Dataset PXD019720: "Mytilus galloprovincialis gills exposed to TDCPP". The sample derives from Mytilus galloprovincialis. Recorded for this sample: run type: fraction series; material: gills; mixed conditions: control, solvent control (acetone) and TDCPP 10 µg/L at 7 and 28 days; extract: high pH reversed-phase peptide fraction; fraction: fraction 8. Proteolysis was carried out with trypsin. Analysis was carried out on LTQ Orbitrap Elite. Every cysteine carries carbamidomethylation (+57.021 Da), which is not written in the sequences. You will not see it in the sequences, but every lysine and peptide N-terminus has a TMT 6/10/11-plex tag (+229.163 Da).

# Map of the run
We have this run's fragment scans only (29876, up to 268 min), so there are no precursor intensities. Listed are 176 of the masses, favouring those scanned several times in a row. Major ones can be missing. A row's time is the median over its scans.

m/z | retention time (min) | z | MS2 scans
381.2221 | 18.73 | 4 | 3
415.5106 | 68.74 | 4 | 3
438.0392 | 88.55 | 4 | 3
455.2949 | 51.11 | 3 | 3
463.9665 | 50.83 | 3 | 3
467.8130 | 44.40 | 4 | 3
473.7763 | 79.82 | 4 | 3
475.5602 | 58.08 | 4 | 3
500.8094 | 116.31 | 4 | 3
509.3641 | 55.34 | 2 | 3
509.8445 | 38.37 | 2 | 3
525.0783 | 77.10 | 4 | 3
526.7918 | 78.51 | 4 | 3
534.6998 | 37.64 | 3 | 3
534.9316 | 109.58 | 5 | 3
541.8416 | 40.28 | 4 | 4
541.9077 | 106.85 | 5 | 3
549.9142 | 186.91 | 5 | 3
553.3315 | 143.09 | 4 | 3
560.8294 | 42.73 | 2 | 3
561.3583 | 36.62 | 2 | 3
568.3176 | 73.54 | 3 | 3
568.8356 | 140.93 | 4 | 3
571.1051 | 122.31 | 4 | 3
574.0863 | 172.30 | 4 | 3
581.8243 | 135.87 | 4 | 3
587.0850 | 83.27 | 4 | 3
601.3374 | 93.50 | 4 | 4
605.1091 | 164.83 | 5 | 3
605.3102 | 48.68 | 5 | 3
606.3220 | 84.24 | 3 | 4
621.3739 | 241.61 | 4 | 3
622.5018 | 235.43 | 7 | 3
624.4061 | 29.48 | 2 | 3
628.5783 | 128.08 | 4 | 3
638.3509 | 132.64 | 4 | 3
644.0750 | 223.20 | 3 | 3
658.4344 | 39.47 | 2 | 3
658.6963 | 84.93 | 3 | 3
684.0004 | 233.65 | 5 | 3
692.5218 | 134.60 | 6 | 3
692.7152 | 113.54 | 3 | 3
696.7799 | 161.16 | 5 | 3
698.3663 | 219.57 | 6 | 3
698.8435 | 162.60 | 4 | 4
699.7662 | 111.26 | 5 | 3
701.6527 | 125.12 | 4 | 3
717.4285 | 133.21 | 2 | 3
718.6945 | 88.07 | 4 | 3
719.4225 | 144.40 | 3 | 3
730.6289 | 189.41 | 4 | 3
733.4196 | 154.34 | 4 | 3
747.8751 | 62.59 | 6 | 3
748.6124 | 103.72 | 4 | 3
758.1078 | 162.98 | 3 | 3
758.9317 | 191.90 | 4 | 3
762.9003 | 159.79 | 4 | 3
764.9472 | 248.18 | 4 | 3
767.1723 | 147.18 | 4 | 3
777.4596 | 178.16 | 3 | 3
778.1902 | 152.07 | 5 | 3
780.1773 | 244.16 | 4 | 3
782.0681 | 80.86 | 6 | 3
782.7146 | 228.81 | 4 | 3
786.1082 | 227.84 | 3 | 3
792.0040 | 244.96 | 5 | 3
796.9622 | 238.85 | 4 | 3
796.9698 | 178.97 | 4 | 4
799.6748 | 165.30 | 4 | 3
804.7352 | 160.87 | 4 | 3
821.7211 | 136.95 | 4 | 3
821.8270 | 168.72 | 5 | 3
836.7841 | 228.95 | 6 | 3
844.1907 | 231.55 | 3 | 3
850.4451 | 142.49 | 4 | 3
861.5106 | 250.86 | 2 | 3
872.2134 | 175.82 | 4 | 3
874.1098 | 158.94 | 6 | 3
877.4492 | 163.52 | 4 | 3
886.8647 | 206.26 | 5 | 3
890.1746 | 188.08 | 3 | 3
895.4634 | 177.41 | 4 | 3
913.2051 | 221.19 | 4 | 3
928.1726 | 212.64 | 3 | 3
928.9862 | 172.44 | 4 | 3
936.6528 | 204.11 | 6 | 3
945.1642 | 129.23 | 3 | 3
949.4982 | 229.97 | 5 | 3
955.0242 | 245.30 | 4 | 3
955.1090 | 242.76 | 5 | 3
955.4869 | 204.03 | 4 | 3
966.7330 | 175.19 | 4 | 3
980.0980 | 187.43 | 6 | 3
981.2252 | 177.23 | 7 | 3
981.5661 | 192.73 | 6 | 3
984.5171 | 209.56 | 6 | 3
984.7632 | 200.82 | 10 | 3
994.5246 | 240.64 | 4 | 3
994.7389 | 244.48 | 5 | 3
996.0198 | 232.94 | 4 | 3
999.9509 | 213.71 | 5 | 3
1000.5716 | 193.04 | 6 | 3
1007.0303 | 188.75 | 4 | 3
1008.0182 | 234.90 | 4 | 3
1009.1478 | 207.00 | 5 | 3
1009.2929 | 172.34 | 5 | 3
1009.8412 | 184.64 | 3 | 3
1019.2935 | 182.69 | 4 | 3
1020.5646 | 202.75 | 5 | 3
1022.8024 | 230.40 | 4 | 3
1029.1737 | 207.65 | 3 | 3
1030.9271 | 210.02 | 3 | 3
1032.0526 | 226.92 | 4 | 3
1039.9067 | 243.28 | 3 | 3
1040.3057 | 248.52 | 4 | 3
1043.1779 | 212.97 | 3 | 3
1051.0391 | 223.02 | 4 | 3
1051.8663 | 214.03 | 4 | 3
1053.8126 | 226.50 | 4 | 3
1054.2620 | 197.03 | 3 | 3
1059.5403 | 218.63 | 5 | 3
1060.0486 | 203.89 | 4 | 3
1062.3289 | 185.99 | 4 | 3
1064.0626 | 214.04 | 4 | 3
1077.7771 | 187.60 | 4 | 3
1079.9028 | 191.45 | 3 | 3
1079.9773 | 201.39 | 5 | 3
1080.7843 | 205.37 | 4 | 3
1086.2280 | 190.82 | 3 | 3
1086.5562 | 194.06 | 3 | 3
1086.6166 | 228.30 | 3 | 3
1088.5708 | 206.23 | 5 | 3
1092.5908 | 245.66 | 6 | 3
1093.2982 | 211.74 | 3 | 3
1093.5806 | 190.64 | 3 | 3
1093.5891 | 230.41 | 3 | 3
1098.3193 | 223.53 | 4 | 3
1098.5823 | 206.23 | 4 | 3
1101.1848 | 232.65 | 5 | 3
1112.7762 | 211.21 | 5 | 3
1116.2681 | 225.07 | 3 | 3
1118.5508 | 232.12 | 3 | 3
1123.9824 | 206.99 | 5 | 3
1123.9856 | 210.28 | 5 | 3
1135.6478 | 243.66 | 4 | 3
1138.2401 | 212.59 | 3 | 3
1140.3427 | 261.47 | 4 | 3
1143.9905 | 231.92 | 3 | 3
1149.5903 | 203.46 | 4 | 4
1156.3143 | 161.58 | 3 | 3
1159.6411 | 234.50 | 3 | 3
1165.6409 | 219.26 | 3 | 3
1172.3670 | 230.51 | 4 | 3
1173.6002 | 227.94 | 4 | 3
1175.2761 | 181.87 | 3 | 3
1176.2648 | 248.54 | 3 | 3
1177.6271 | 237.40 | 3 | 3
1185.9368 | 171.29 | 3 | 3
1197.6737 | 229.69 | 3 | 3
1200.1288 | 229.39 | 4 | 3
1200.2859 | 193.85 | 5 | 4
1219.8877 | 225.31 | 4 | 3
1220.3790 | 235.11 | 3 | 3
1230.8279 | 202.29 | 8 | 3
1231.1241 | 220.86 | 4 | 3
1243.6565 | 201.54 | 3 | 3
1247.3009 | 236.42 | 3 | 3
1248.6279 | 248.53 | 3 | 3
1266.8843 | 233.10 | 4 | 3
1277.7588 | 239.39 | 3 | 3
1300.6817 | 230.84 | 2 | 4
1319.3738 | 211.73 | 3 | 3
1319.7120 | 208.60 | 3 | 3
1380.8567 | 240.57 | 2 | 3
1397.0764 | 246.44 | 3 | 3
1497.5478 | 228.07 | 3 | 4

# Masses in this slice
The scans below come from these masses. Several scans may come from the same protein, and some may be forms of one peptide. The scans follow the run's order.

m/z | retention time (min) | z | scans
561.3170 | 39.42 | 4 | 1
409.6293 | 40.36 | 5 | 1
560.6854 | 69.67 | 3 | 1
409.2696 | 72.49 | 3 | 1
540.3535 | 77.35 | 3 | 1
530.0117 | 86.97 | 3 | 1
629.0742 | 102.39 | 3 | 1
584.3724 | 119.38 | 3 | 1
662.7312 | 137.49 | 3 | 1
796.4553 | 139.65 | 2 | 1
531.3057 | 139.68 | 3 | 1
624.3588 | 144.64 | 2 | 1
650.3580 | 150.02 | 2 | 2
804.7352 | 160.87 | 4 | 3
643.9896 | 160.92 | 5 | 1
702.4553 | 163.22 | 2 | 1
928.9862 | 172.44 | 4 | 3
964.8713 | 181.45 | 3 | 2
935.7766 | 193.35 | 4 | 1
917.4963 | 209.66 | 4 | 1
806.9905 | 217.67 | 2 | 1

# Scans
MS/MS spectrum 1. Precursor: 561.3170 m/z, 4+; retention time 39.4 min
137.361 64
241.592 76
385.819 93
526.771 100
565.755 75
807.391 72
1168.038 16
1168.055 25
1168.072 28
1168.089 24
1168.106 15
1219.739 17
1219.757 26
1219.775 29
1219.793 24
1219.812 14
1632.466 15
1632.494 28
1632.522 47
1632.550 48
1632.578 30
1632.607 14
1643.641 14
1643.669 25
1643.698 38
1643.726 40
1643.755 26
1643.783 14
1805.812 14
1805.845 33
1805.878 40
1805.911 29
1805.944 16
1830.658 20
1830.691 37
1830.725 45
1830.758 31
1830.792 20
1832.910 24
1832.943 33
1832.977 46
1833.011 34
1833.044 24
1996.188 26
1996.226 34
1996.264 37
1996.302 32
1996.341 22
Candidates: unassigned

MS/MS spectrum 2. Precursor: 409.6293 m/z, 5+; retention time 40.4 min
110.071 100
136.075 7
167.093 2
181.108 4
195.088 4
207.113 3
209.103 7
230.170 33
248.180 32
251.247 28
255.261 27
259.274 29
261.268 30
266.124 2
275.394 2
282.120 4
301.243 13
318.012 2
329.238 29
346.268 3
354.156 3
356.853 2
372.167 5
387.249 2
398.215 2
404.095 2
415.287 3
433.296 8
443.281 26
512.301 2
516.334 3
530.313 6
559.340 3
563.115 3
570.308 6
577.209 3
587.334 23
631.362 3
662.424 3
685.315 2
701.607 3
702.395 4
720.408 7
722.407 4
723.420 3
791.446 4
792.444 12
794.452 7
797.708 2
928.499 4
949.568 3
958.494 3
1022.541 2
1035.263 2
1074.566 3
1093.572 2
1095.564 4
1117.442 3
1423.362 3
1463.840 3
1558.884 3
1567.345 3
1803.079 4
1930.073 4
Candidates: unknown

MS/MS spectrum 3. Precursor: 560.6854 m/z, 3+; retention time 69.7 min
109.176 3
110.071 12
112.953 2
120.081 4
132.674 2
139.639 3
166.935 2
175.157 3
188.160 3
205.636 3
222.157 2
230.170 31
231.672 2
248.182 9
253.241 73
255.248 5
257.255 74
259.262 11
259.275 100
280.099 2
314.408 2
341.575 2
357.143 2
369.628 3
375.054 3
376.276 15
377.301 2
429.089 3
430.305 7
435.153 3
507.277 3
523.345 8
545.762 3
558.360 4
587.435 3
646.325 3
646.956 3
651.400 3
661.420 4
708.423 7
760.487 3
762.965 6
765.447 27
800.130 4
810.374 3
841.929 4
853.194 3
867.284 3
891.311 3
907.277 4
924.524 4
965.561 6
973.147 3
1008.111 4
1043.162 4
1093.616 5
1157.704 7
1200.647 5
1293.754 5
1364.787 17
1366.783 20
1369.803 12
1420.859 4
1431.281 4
Candidates:
#1 KQTVGGQFK (90%)
Fragment ions: 376.276: y1 +K, 523.345: y2 +F, 651.400: y3 +Q, 708.423: y4 +G, 765.447: y5 +G, 965.561: y7 +TV, 1093.616: y8 +Q, 587.435: b1 +K, 1157.704: b7, 120.081: imm. F, 230.170: cleaved tag

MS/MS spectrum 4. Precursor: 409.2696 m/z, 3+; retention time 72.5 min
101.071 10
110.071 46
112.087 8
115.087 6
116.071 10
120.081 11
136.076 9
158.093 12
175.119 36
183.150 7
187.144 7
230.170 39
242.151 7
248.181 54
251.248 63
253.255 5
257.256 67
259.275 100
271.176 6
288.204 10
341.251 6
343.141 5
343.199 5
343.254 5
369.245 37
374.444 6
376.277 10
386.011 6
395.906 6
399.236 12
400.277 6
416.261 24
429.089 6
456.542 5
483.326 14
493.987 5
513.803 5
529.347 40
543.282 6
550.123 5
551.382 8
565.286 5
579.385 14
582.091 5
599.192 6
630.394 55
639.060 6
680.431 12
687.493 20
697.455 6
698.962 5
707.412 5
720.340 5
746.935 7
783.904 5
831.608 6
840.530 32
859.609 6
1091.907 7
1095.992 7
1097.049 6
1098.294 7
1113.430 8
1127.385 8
Candidates:
#1 RPITIQIR (99%)
Fragment ions: 175.119: y1 +R, 288.204: y2 +I, 416.261: y3 +Q, 529.347: y4 +I, 630.394: y5 +T, 840.530: y7 +PI, 483.326: b2 +RP, 697.455: b4 +IT, 158.093: y1-17, 271.176: y2-17, 399.236: y3-17, 579.385: b3-17, 680.431: b4-17, 343.199: int TIQ, 101.071: imm. Q, 112.087: imm. R-17, 230.170: cleaved tag

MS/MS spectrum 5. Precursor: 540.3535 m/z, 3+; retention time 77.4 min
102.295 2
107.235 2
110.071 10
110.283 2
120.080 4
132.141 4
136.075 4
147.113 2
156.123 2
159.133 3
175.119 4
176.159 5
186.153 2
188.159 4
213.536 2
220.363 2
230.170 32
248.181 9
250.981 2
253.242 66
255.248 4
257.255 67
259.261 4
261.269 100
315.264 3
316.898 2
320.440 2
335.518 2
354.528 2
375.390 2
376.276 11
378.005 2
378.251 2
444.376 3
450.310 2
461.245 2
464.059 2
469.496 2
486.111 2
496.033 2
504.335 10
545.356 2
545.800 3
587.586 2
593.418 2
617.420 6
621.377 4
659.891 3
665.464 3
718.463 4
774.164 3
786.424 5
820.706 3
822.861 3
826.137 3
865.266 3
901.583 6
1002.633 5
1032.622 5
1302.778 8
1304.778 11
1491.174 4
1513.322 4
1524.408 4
Candidates:
#1 KSLNTLQK (85%)
Fragment ions: 376.276: y1 +K, 504.335: y2 +Q, 617.420: y3 +L, 718.463: y4 +T, 1032.622: y7 +SLN, 901.583: b4, 1002.633: b5 +T, 230.170: cleaved tag

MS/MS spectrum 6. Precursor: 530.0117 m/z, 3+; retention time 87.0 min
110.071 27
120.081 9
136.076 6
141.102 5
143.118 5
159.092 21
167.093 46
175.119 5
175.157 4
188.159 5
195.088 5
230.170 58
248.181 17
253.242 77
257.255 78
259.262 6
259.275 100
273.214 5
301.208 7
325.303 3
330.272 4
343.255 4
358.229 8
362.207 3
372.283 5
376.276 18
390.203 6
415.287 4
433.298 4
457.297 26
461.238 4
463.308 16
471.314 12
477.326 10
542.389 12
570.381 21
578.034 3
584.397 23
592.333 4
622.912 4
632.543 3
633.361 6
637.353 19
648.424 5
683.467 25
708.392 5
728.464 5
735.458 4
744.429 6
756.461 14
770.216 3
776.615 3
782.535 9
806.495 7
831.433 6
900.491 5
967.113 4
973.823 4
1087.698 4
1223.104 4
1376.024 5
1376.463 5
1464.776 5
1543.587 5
Candidates: no peptide assigned

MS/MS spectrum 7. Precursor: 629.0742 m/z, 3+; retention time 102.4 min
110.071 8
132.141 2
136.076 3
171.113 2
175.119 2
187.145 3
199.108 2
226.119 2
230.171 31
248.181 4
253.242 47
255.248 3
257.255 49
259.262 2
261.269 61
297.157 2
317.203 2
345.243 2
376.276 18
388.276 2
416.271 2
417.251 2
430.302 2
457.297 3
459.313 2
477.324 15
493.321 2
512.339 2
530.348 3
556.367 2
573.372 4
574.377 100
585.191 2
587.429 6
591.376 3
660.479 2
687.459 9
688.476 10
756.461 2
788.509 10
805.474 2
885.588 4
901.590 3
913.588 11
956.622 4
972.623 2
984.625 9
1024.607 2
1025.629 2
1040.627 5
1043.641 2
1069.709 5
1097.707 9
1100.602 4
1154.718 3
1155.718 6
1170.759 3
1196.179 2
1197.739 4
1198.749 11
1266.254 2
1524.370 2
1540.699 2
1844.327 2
Candidates:
#1 KTPQALTIPTK (99%)
Fragment ions: 376.276: y1 +K, 477.324: y2 +T, 574.377: y3 +P, 687.459: y4 +I, 788.509: y5 +T, 901.590: y6 +L, 972.623: y7 +A, 1197.739: y9 +PQ, 587.429: b1 +K, 688.476: b2 +T, 913.588: b4 +PQ, 457.297: b4(2+), 984.625: b5 +A, 1097.707: b6 +L, 1198.749: b7 +T, 459.313: y2-18, 556.367: y3-18, 660.479: a2, 885.588: a4, 1069.709: a6, 1170.759: a7, 171.113: int TP-28, 199.108: int TP, 226.119: int PQ, 297.157: int PQA, 230.171: cleaved tag

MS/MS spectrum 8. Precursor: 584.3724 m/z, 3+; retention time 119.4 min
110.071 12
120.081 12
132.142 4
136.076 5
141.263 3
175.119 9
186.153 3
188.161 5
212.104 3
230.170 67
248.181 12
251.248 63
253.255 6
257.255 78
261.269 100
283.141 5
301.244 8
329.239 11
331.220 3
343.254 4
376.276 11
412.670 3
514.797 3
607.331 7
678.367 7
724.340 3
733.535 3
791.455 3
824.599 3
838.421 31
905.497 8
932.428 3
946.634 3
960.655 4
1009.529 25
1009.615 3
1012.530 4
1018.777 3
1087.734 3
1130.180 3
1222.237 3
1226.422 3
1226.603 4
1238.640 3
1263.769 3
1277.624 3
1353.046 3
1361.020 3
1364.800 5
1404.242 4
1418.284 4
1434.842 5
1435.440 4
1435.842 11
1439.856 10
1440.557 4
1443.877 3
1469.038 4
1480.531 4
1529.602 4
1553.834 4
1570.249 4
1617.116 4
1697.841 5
Candidates:
#1 TFEALNLKK (90%)
Fragment ions: 376.276: y1 +K, 733.535: y2 +K, 960.655: y4 +NL, 331.220: b1 +T, 607.331: b3 +FE, 678.367: b4 +A, 791.455: b5 +L, 905.497: b6 +N, 120.081: imm. F, 230.170: cleaved tag

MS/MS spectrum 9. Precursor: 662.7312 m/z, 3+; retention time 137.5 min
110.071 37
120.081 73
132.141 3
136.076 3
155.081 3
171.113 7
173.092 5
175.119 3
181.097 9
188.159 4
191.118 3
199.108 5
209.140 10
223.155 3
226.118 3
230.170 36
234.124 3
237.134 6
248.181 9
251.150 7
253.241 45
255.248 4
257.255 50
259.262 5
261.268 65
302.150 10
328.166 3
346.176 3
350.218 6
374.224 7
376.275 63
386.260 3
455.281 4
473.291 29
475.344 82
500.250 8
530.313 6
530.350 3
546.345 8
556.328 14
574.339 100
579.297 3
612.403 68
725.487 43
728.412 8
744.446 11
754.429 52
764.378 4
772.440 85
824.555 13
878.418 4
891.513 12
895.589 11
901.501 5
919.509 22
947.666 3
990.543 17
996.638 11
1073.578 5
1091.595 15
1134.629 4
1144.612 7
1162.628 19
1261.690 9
Candidates:
#1 GSVTPTFATAVLHVK (99%)
Fragment ions: 376.275: y1 +K, 475.344: y2 +V, 612.403: y3 +H, 725.487: y4 +L, 824.555: y5 +V, 895.589: y6 +A, 996.638: y7 +T, 374.224: b2 +GS, 473.291: b3 +V, 574.339: b4 +T, 772.440: b6 +PT, 919.509: b7 +F, 990.543: b8 +A, 1091.595: b9 +T, 1162.628: b10 +A, 1261.690: b11 +V, 455.281: b3-18, 556.328: b4-18, 754.429: b6-18, 901.501: b7-18, 1073.578: b9-18, 1144.612: b10-18, 546.345: a4, 744.446: a6, 891.513: a7, 1134.629: a10, 155.081: int AT-18, 171.113: int AV, 173.092: int AT, 181.097: int TP-18, 199.108: int TP, 209.140: int HV-28, 223.155: int LH-28, 237.134: int HV, 251.150: int LH, 328.166: int PTF-18, 346.176: int PTF, 350.218: int VLH, 110.071: imm. H, 120.081: imm. F, 230.170: cleaved tag

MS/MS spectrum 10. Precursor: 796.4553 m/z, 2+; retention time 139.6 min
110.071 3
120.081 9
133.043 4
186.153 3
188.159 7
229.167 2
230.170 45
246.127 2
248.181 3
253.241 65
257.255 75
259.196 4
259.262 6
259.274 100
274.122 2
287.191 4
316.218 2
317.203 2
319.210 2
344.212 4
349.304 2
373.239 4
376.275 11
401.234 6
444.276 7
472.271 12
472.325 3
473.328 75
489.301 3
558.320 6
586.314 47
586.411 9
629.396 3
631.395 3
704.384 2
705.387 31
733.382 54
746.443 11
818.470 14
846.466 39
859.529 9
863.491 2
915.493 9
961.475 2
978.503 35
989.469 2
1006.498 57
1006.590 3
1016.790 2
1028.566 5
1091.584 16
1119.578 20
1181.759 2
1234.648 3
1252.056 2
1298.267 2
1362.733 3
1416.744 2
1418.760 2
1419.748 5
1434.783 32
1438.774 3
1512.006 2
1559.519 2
Candidates:
#1 GGGANFLCLPK (99%)
Fragment ions: 376.275: y1 +K, 473.328: y2 +P, 586.411: y3 +L, 746.443: y4 +C, 859.529: y5 +L, 1006.590: y6 +F, 287.191: b1 +G, 344.212: b2 +G, 401.234: b3 +G, 472.271: b4 +A, 586.314: b5 +N, 733.382: b6 +F, 846.466: b7 +L, 1006.498: b8 +C, 1119.578: b9 +L, 989.469: b8-17, 259.196: a1, 316.218: a2, 373.239: a3, 444.276: a4, 558.320: a5, 705.387: a6, 818.470: a7, 978.503: a8, 1091.584: a9, 246.127: int LC-28, 274.122: int LC, 120.081: imm. F, 133.043: imm. C(cam), 230.170: cleaved tag

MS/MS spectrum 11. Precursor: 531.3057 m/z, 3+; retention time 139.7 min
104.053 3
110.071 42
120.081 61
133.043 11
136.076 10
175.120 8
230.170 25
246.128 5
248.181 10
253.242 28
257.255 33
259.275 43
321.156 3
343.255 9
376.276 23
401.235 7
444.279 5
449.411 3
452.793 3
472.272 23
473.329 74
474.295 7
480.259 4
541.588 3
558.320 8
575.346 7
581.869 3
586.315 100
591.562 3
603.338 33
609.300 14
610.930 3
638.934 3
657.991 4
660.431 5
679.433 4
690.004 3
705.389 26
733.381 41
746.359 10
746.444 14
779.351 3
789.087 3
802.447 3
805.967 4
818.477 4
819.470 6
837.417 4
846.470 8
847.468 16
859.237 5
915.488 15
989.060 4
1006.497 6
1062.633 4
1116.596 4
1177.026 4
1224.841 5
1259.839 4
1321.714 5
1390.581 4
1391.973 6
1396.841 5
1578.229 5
The same neutral mass as scan 10, at another charge and at about the same time. Shared peaks include scan 10's b4, b5, b6, b7, b8, y1, y2 and y4.
Candidates:
#1 GGGANFLCLPK (99%)
Fragment ions: 376.276: y1 +K, 473.329: y2 +P, 746.444: y4 +CL, 401.235: b3 +GGG, 472.272: b4 +A, 586.315: b5 +N, 733.381: b6 +F, 846.470: b7 +L, 1006.497: b8 +C, 444.279: a4, 558.320: a5, 705.389: a6, 818.477: a7, 120.081: imm. F, 133.043: imm. C(cam), 230.170: cleaved tag
Probably co-isolated: LMEMIHEAAYR [z=3] - 175.120: y1, 474.295: b2, 480.259: y4, 603.338: b3, 609.300: y5, 746.359: y6, 847.468: b5

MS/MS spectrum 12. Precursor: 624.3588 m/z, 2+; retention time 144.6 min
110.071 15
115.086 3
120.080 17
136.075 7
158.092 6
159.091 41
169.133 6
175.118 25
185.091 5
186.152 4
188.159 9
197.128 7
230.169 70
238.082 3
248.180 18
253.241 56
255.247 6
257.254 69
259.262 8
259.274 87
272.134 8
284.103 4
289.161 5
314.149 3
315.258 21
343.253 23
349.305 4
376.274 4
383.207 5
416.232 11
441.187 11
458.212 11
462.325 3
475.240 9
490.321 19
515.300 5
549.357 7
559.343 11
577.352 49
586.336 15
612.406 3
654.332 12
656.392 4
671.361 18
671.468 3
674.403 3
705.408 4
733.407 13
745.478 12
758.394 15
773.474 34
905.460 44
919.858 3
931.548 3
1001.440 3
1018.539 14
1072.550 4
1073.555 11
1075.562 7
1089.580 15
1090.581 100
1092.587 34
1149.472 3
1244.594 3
Candidates:
#1 IFSPVWNR (99%)
Fragment ions: 175.118: y1 +R, 289.161: y2 +N, 475.240: y3 +W, 671.361: y5 +PV, 758.394: y6 +S, 905.460: y7 +F, 343.253: b1 +I, 490.321: b2 +F, 577.352: b3 +S, 674.403: b4 +P, 773.474: b5 +V, 158.092: y1-17, 272.134: y2-17, 458.212: y3-17, 654.332: y5-17, 559.343: b3-18, 656.392: b4-18, 315.258: a1, 462.325: a2, 549.357: a3, 745.478: a5, 383.207: int PVW, 120.080: imm. F, 159.091: imm. W, 230.169: cleaved tag

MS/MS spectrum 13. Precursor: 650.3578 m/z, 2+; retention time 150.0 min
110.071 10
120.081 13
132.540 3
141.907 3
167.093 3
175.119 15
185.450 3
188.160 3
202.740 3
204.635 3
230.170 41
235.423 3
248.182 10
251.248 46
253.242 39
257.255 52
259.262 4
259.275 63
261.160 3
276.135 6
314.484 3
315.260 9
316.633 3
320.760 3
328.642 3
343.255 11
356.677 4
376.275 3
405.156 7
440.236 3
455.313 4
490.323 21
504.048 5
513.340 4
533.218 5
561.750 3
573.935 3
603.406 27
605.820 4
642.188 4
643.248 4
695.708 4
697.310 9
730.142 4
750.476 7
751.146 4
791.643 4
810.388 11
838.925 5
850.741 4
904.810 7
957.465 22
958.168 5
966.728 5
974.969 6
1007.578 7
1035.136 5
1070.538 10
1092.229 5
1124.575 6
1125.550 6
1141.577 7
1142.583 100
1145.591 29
Candidates:
#1 IFIFQCSR (98%)
Fragment ions: 175.119: y1 +R, 697.310: y5, 810.388: y6 +I, 957.465: y7 +F, 343.255: b1 +I, 490.323: b2 +F, 603.406: b3 +I, 750.476: b4 +F, 405.156: y3-17, 533.218: y4-17, 315.260: a1, 120.081: imm. F, 230.170: cleaved tag

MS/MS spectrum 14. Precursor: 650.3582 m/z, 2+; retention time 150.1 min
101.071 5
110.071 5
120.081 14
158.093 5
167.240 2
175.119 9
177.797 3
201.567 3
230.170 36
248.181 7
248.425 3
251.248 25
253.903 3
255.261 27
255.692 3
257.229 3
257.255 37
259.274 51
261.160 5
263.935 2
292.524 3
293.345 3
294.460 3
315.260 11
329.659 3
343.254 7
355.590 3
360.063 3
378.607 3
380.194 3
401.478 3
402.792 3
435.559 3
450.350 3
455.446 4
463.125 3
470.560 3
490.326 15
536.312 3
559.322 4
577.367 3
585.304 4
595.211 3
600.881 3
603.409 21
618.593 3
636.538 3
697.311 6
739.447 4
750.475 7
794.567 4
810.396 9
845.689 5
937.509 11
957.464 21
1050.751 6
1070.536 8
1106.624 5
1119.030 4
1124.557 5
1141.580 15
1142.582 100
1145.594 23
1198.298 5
The same precursor as scan 13 and at about the same time. Recurring here: scan 13's b1, b2, b3, b4, y1, y5, y6 and y7.
Candidates:
#1 IFIFQCSR (99%)
Fragment ions: 175.119: y1 +R, 697.311: y5, 810.396: y6 +I, 957.464: y7 +F, 343.254: b1 +I, 490.326: b2 +F, 603.409: b3 +I, 750.475: b4 +F, 158.093: y1-17, 315.260: a1, 101.071: imm. Q, 120.081: imm. F, 230.170: cleaved tag

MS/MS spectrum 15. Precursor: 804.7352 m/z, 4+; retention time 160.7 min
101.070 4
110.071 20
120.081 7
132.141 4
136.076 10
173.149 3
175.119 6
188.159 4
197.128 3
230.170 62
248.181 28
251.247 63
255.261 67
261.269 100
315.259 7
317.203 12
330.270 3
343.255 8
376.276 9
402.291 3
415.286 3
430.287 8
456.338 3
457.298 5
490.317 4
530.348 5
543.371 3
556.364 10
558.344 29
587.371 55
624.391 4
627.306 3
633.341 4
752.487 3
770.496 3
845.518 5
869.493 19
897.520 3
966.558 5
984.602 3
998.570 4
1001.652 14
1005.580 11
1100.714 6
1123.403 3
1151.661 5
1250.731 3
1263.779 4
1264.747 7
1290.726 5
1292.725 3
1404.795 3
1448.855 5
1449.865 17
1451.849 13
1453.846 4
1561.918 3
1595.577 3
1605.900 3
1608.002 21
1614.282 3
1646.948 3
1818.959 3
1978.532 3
Candidates:
#1 SIQPVDIKDTVLGQYVGKPGGK (99%)
Fragment ions: 376.276: y1 +K, 490.317: y3 +GG, 587.371: y4 +P, 1001.652: y6 +GK, 1100.714: y7 +V, 1263.779: y8 +Y, 1448.855: y10 +GQ, 317.203: b1 +S, 430.287: b2 +I, 558.344: b3 +Q, 869.493: b6 +PVD, 415.286: y2-18, 402.291: a2, 530.348: a3, 897.520: int PVDIKD, 101.070: imm. Q, 136.076: imm. Y, 230.170: cleaved tag

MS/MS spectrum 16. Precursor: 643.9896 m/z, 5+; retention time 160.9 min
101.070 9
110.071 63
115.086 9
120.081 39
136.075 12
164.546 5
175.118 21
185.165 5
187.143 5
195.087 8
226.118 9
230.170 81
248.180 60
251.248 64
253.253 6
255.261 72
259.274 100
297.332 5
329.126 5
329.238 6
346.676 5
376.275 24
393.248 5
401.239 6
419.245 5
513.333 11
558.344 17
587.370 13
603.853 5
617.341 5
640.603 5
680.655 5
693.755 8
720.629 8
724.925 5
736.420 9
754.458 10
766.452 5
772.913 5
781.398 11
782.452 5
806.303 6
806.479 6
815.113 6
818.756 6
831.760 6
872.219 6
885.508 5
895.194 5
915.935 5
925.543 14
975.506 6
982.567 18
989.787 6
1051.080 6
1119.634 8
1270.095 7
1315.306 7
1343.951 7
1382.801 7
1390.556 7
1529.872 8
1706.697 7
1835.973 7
Same neutral mass as scan 15, at another charge and at about the same time. Shared peaks include scan 15's b3, y1 and y4.
Candidates:
#1 SIQPVDIKDTVLGQYVGKPGGK (90%)
Fragment ions: 376.275: y1 +K, 587.370: y4 +PGG, 724.925: y10(2+), 558.344: b3 +SIQ, 754.458: b5 +PV, 982.567: b7 +DI, 1315.306: b18(2+), 101.070: imm. Q, 136.075: imm. Y, 230.170: cleaved tag

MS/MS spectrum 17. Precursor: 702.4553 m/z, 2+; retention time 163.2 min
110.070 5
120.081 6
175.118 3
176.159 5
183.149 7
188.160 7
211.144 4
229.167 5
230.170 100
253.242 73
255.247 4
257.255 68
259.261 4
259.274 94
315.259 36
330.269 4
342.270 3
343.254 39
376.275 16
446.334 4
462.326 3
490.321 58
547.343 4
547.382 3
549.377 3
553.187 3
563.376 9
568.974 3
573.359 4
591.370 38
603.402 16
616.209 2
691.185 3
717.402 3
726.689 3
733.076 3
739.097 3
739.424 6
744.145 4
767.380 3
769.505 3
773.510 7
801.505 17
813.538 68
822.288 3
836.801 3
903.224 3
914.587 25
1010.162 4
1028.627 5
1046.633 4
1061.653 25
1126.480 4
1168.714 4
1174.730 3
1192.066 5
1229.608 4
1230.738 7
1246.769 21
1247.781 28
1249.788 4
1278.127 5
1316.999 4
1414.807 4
Candidates:
#1 IFTPLLNK (99%)
Fragment ions: 376.275: y1 +K, 603.402: y3 +LN, 813.538: y5 +PL, 1061.653: y7 +FT, 343.254: b1 +I, 490.321: b2 +F, 591.370: b3 +T, 801.505: b5 +PL, 914.587: b6 +L, 1028.627: b7 +N, 573.359: b3-18, 315.259: a1, 462.326: a2, 563.376: a3, 773.510: a5, 120.081: imm. F, 230.170: cleaved tag

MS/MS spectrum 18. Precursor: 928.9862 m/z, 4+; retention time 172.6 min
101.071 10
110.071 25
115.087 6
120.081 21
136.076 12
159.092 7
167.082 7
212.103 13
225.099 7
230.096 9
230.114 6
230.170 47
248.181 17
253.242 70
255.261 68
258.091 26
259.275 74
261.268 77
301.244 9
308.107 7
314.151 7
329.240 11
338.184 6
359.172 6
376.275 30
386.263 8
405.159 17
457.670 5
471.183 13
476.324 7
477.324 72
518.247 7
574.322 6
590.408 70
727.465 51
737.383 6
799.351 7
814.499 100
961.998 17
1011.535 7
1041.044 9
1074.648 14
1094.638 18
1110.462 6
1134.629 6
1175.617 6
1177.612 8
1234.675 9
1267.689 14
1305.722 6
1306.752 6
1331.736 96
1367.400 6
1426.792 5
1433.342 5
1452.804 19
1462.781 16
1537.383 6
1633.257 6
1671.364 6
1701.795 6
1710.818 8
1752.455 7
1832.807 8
Candidates:
#1 VGMGYKPNFPNSGDVTQMPCFISHLTK (99%)
Fragment ions: 376.275: y1 +K, 477.324: y2 +T, 590.408: y3 +L, 727.465: y4 +H, 814.499: y5 +S, 1074.648: y7 +FI, 1234.675: y8 +C, 1331.736: y9 +P, 1462.781: y10 +M, 329.240: b1 +V, 386.263: b2 +G, 574.322: b4 +MG, 737.383: b5 +Y, 1094.638: b6 +K, 1305.722: b8 +PN, 1452.804: b9 +F, 961.998: b14(2+), 1011.535: b15(2+) +V, 301.244: a1, 212.103: int PN, 225.099: int SH, 230.096: int PC-28, 230.114: int TQ, 258.091: int PC, 308.107: int CF, 338.184: int ISH, 359.172: int PNF, 405.159: int PCF, 471.183: int PNSGD, 518.247: int PCFI, 101.071: imm. Q, 110.071: imm. H, 120.081: imm. F, 136.076: imm. Y, 230.170: cleaved tag

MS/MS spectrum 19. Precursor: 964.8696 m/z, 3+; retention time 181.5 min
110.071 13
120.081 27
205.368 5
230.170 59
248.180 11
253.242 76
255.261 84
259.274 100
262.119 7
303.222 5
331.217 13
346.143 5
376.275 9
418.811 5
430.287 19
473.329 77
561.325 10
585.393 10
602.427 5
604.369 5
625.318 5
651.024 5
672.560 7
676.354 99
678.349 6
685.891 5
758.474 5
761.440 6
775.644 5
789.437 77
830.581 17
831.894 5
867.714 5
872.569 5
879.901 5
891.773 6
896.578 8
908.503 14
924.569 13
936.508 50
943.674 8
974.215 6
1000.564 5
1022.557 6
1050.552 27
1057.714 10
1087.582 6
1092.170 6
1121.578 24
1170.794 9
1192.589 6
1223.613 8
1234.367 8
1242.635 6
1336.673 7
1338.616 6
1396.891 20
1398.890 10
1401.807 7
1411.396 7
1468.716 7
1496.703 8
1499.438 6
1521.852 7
Candidates:
#1 TVMDLFNATNCPELNLKPK (99%)
Fragment ions: 376.275: y1 +K, 473.329: y2 +P, 830.581: y3 +K, 943.674: y4 +L, 1057.714: y5 +N, 1170.794: y6 +L, 1396.891: y8 +PE, 331.217: b1 +T, 430.287: b2 +V, 561.325: b3 +M, 676.354: b4 +D, 789.437: b5 +L, 936.508: b6 +F, 1050.552: b7 +N, 1121.578: b8 +A, 1336.673: b10 +TN, 1496.703: b11 +C, 303.222: a1, 761.440: a5, 1022.557: a7, 1468.716: a11, 262.119: int FN, 346.143: int VMD, 585.393: int NLK, 924.569: int PELNLK, 120.081: imm. F, 230.170: cleaved tag

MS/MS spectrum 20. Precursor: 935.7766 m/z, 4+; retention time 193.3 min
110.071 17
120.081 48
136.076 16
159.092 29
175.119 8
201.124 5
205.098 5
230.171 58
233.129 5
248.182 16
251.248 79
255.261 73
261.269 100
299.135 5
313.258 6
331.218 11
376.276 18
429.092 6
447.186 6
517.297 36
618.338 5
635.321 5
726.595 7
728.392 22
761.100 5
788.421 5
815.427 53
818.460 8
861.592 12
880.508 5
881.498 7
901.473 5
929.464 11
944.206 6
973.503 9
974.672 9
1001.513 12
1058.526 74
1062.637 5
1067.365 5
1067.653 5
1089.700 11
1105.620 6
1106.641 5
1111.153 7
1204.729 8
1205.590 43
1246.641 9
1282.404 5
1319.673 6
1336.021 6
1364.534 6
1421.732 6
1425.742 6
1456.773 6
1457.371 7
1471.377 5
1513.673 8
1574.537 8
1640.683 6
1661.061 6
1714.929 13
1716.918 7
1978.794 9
Candidates:
#1 TWPNSWGFLTTPYGELVKDDIQKK (99%)
Fragment ions: 376.276: y1 +K, 861.592: y3 +QK, 974.672: y4 +I, 1089.700: y5 +D, 1204.729: y6 +D, 1661.061: y8 +VK, 331.218: b1 +T, 517.297: b2 +W, 728.392: b4 +PN, 815.427: b5 +S, 1001.513: b6 +W, 1058.526: b7 +G, 1205.590: b8 +F, 973.503: a6, 205.098: int GF, 299.135: int PNS, 447.186: int PYGE, 120.081: imm. F, 136.076: imm. Y, 159.092: imm. W, 230.171: cleaved tag

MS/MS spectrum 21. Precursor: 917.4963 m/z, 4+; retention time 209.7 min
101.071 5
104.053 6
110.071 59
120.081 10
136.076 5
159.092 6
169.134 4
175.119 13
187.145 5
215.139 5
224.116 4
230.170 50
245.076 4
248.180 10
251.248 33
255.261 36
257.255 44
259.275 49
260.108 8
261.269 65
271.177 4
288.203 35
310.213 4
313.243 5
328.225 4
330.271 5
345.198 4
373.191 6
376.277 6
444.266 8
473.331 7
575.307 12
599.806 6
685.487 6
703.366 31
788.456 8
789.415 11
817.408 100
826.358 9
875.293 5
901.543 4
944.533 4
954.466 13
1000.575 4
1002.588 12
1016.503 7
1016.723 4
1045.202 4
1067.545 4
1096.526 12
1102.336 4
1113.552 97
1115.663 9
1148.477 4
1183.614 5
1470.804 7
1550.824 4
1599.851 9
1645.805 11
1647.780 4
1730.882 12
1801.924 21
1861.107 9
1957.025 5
Candidates:
#1 DVMQNHLMQILTLVAMEKPPTTNAEDIR (90%)
Fragment ions: 175.119: y1 +R, 288.203: y2 +I, 1016.503: y9, 1113.552: y10 +P, 1470.804: y11 +K, 1599.851: y12 +E, 1730.882: y13 +M, 1801.924: y14 +A, 345.198: b1 +D, 444.266: b2 +V, 575.307: b3 +M, 703.366: b4 +Q, 817.408: b5 +N, 954.466: b6 +H, 1067.545: b7 +L, 599.806: b8(2+) +M, 271.177: y2-17, 1096.526: y10-17, 789.415: a5, 187.145: int LT-28, 215.139: int LT, 245.076: int ED, 260.108: int MQ, 310.213: int ILT-18, 328.225: int ILT, 373.191: int LMQ, 101.071: imm. Q, 104.053: imm. M, 110.071: imm. H, 230.170: cleaved tag

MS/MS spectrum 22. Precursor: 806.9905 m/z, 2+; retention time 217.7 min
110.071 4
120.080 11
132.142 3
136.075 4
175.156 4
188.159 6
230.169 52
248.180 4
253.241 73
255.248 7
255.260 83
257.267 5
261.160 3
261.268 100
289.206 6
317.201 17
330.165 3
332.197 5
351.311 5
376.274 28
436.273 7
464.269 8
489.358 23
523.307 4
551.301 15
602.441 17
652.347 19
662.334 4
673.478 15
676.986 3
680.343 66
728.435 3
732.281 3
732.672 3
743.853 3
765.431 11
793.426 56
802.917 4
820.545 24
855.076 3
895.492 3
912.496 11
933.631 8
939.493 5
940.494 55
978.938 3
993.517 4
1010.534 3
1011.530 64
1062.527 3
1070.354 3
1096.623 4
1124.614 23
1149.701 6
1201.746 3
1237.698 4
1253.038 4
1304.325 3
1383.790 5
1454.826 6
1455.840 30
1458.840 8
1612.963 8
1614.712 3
Candidates:
#1 SFSELFALIK (99%)
Fragment ions: 376.274: y1 +K, 489.358: y2 +I, 602.441: y3 +L, 673.478: y4 +A, 820.545: y5 +F, 933.631: y6 +L, 1149.701: y8 +SE, 317.201: b1 +S, 464.269: b2 +F, 551.301: b3 +S, 680.343: b4 +E, 793.426: b5 +L, 940.494: b6 +F, 1011.530: b7 +A, 1124.614: b8 +L, 1237.698: b9 +I, 662.334: b4-18, 993.517: b7-18, 289.206: a1, 436.273: a2, 523.307: a3, 652.347: a4, 765.431: a5, 912.496: a6, 1096.623: a8, 1612.963: p, 261.160: int LF, 330.165: int SEL, 332.197: int LFA, 120.080: imm. F, 230.169: cleaved tag

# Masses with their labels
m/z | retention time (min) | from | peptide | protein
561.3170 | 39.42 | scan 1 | unlabelled | -
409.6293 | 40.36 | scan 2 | unlabelled | -
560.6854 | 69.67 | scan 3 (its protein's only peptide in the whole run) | KQTVGGQFK | Uncharacterized protein (A0A8B6H7L9) (rests on one peptide)
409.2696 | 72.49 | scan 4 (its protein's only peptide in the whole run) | RPITIQIR | cellulase (A0A8B6CAT4) (rests on one peptide)
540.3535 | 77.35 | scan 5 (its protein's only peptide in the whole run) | KSLNTLQK | Dynein heavy chain, axonemal (A0A8B6FDU3) (rests on one peptide)
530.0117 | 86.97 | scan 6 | unlabelled | -
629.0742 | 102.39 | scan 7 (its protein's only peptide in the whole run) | KTPQALTIPTK | RRM domain-containing protein (A0A8B6ELI7) (rests on one peptide)
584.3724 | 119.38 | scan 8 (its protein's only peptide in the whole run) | TFEALNLKK | RNA helicase (A0A8B6G7L2) (rests on one peptide)
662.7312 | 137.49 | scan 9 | GSVTPTFATAVLHVK | Glucose-6-phosphate 1-dehydrogenase (A0A8B6F177)
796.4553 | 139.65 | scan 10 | GGGANFLCLPK | Short-chain collagen C4-like (A0A8B6FC70)
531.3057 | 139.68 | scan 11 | GGGANFLCLPK | Short-chain collagen C4-like (A0A8B6FC70)
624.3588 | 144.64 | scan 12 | IFSPVWNR | Glucose-6-phosphate 1-dehydrogenase (A0A8B6F177)
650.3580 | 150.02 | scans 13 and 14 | IFIFQCSR | a variant or close relative of Caspase-3 (A0A8B6H6P4)
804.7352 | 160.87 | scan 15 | SIQPVDIKDTVLGQYVGKPGGK | Glucose-6-phosphate 1-dehydrogenase (A0A8B6F177)
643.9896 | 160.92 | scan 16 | SIQPVDIKDTVLGQYVGKPGGK | Glucose-6-phosphate 1-dehydrogenase (A0A8B6F177)
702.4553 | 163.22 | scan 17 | IFTPLLNK | Glucose-6-phosphate 1-dehydrogenase (A0A8B6F177)
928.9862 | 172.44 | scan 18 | VGMGYKPNFPNSGDVTQMPCFISHLTK | Caspase-3 (A0A8B6H6P4)
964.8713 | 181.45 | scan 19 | TVMDLFNATNCPELNLKPK | Caspase-3 (A0A8B6H6P4)
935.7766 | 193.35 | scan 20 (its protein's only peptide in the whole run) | TWPNSWGFLTTPYGELVKDDIQKK | Uncharacterized protein (A0A8B6HI30) (rests on one peptide)
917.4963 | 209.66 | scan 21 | DVMQNHLMQILTLVAMEKPPTTNAEDIR | Glucose-6-phosphate 1-dehydrogenase (A0A8B6F177)
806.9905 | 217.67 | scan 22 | SFSELFALIK | Tetratricopeptide repeat protein 29 (A0A8B6CZ75)

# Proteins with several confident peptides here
- Scans 9, 12, 15, 16, 17 and 21: 5 peptides of Glucose-6-phosphate 1-dehydrogenase (MGAL_10B052569, A0A8B6F177). These scans cover residues 252-259, 290-317, 326-347, 363-377 and 497-504 of its 551 residues.
- Scans 13, 14, 18 and 19: 3 peptides of Caspase-3 (MGAL_10B001658, A0A8B6H6P4) or of its close relatives.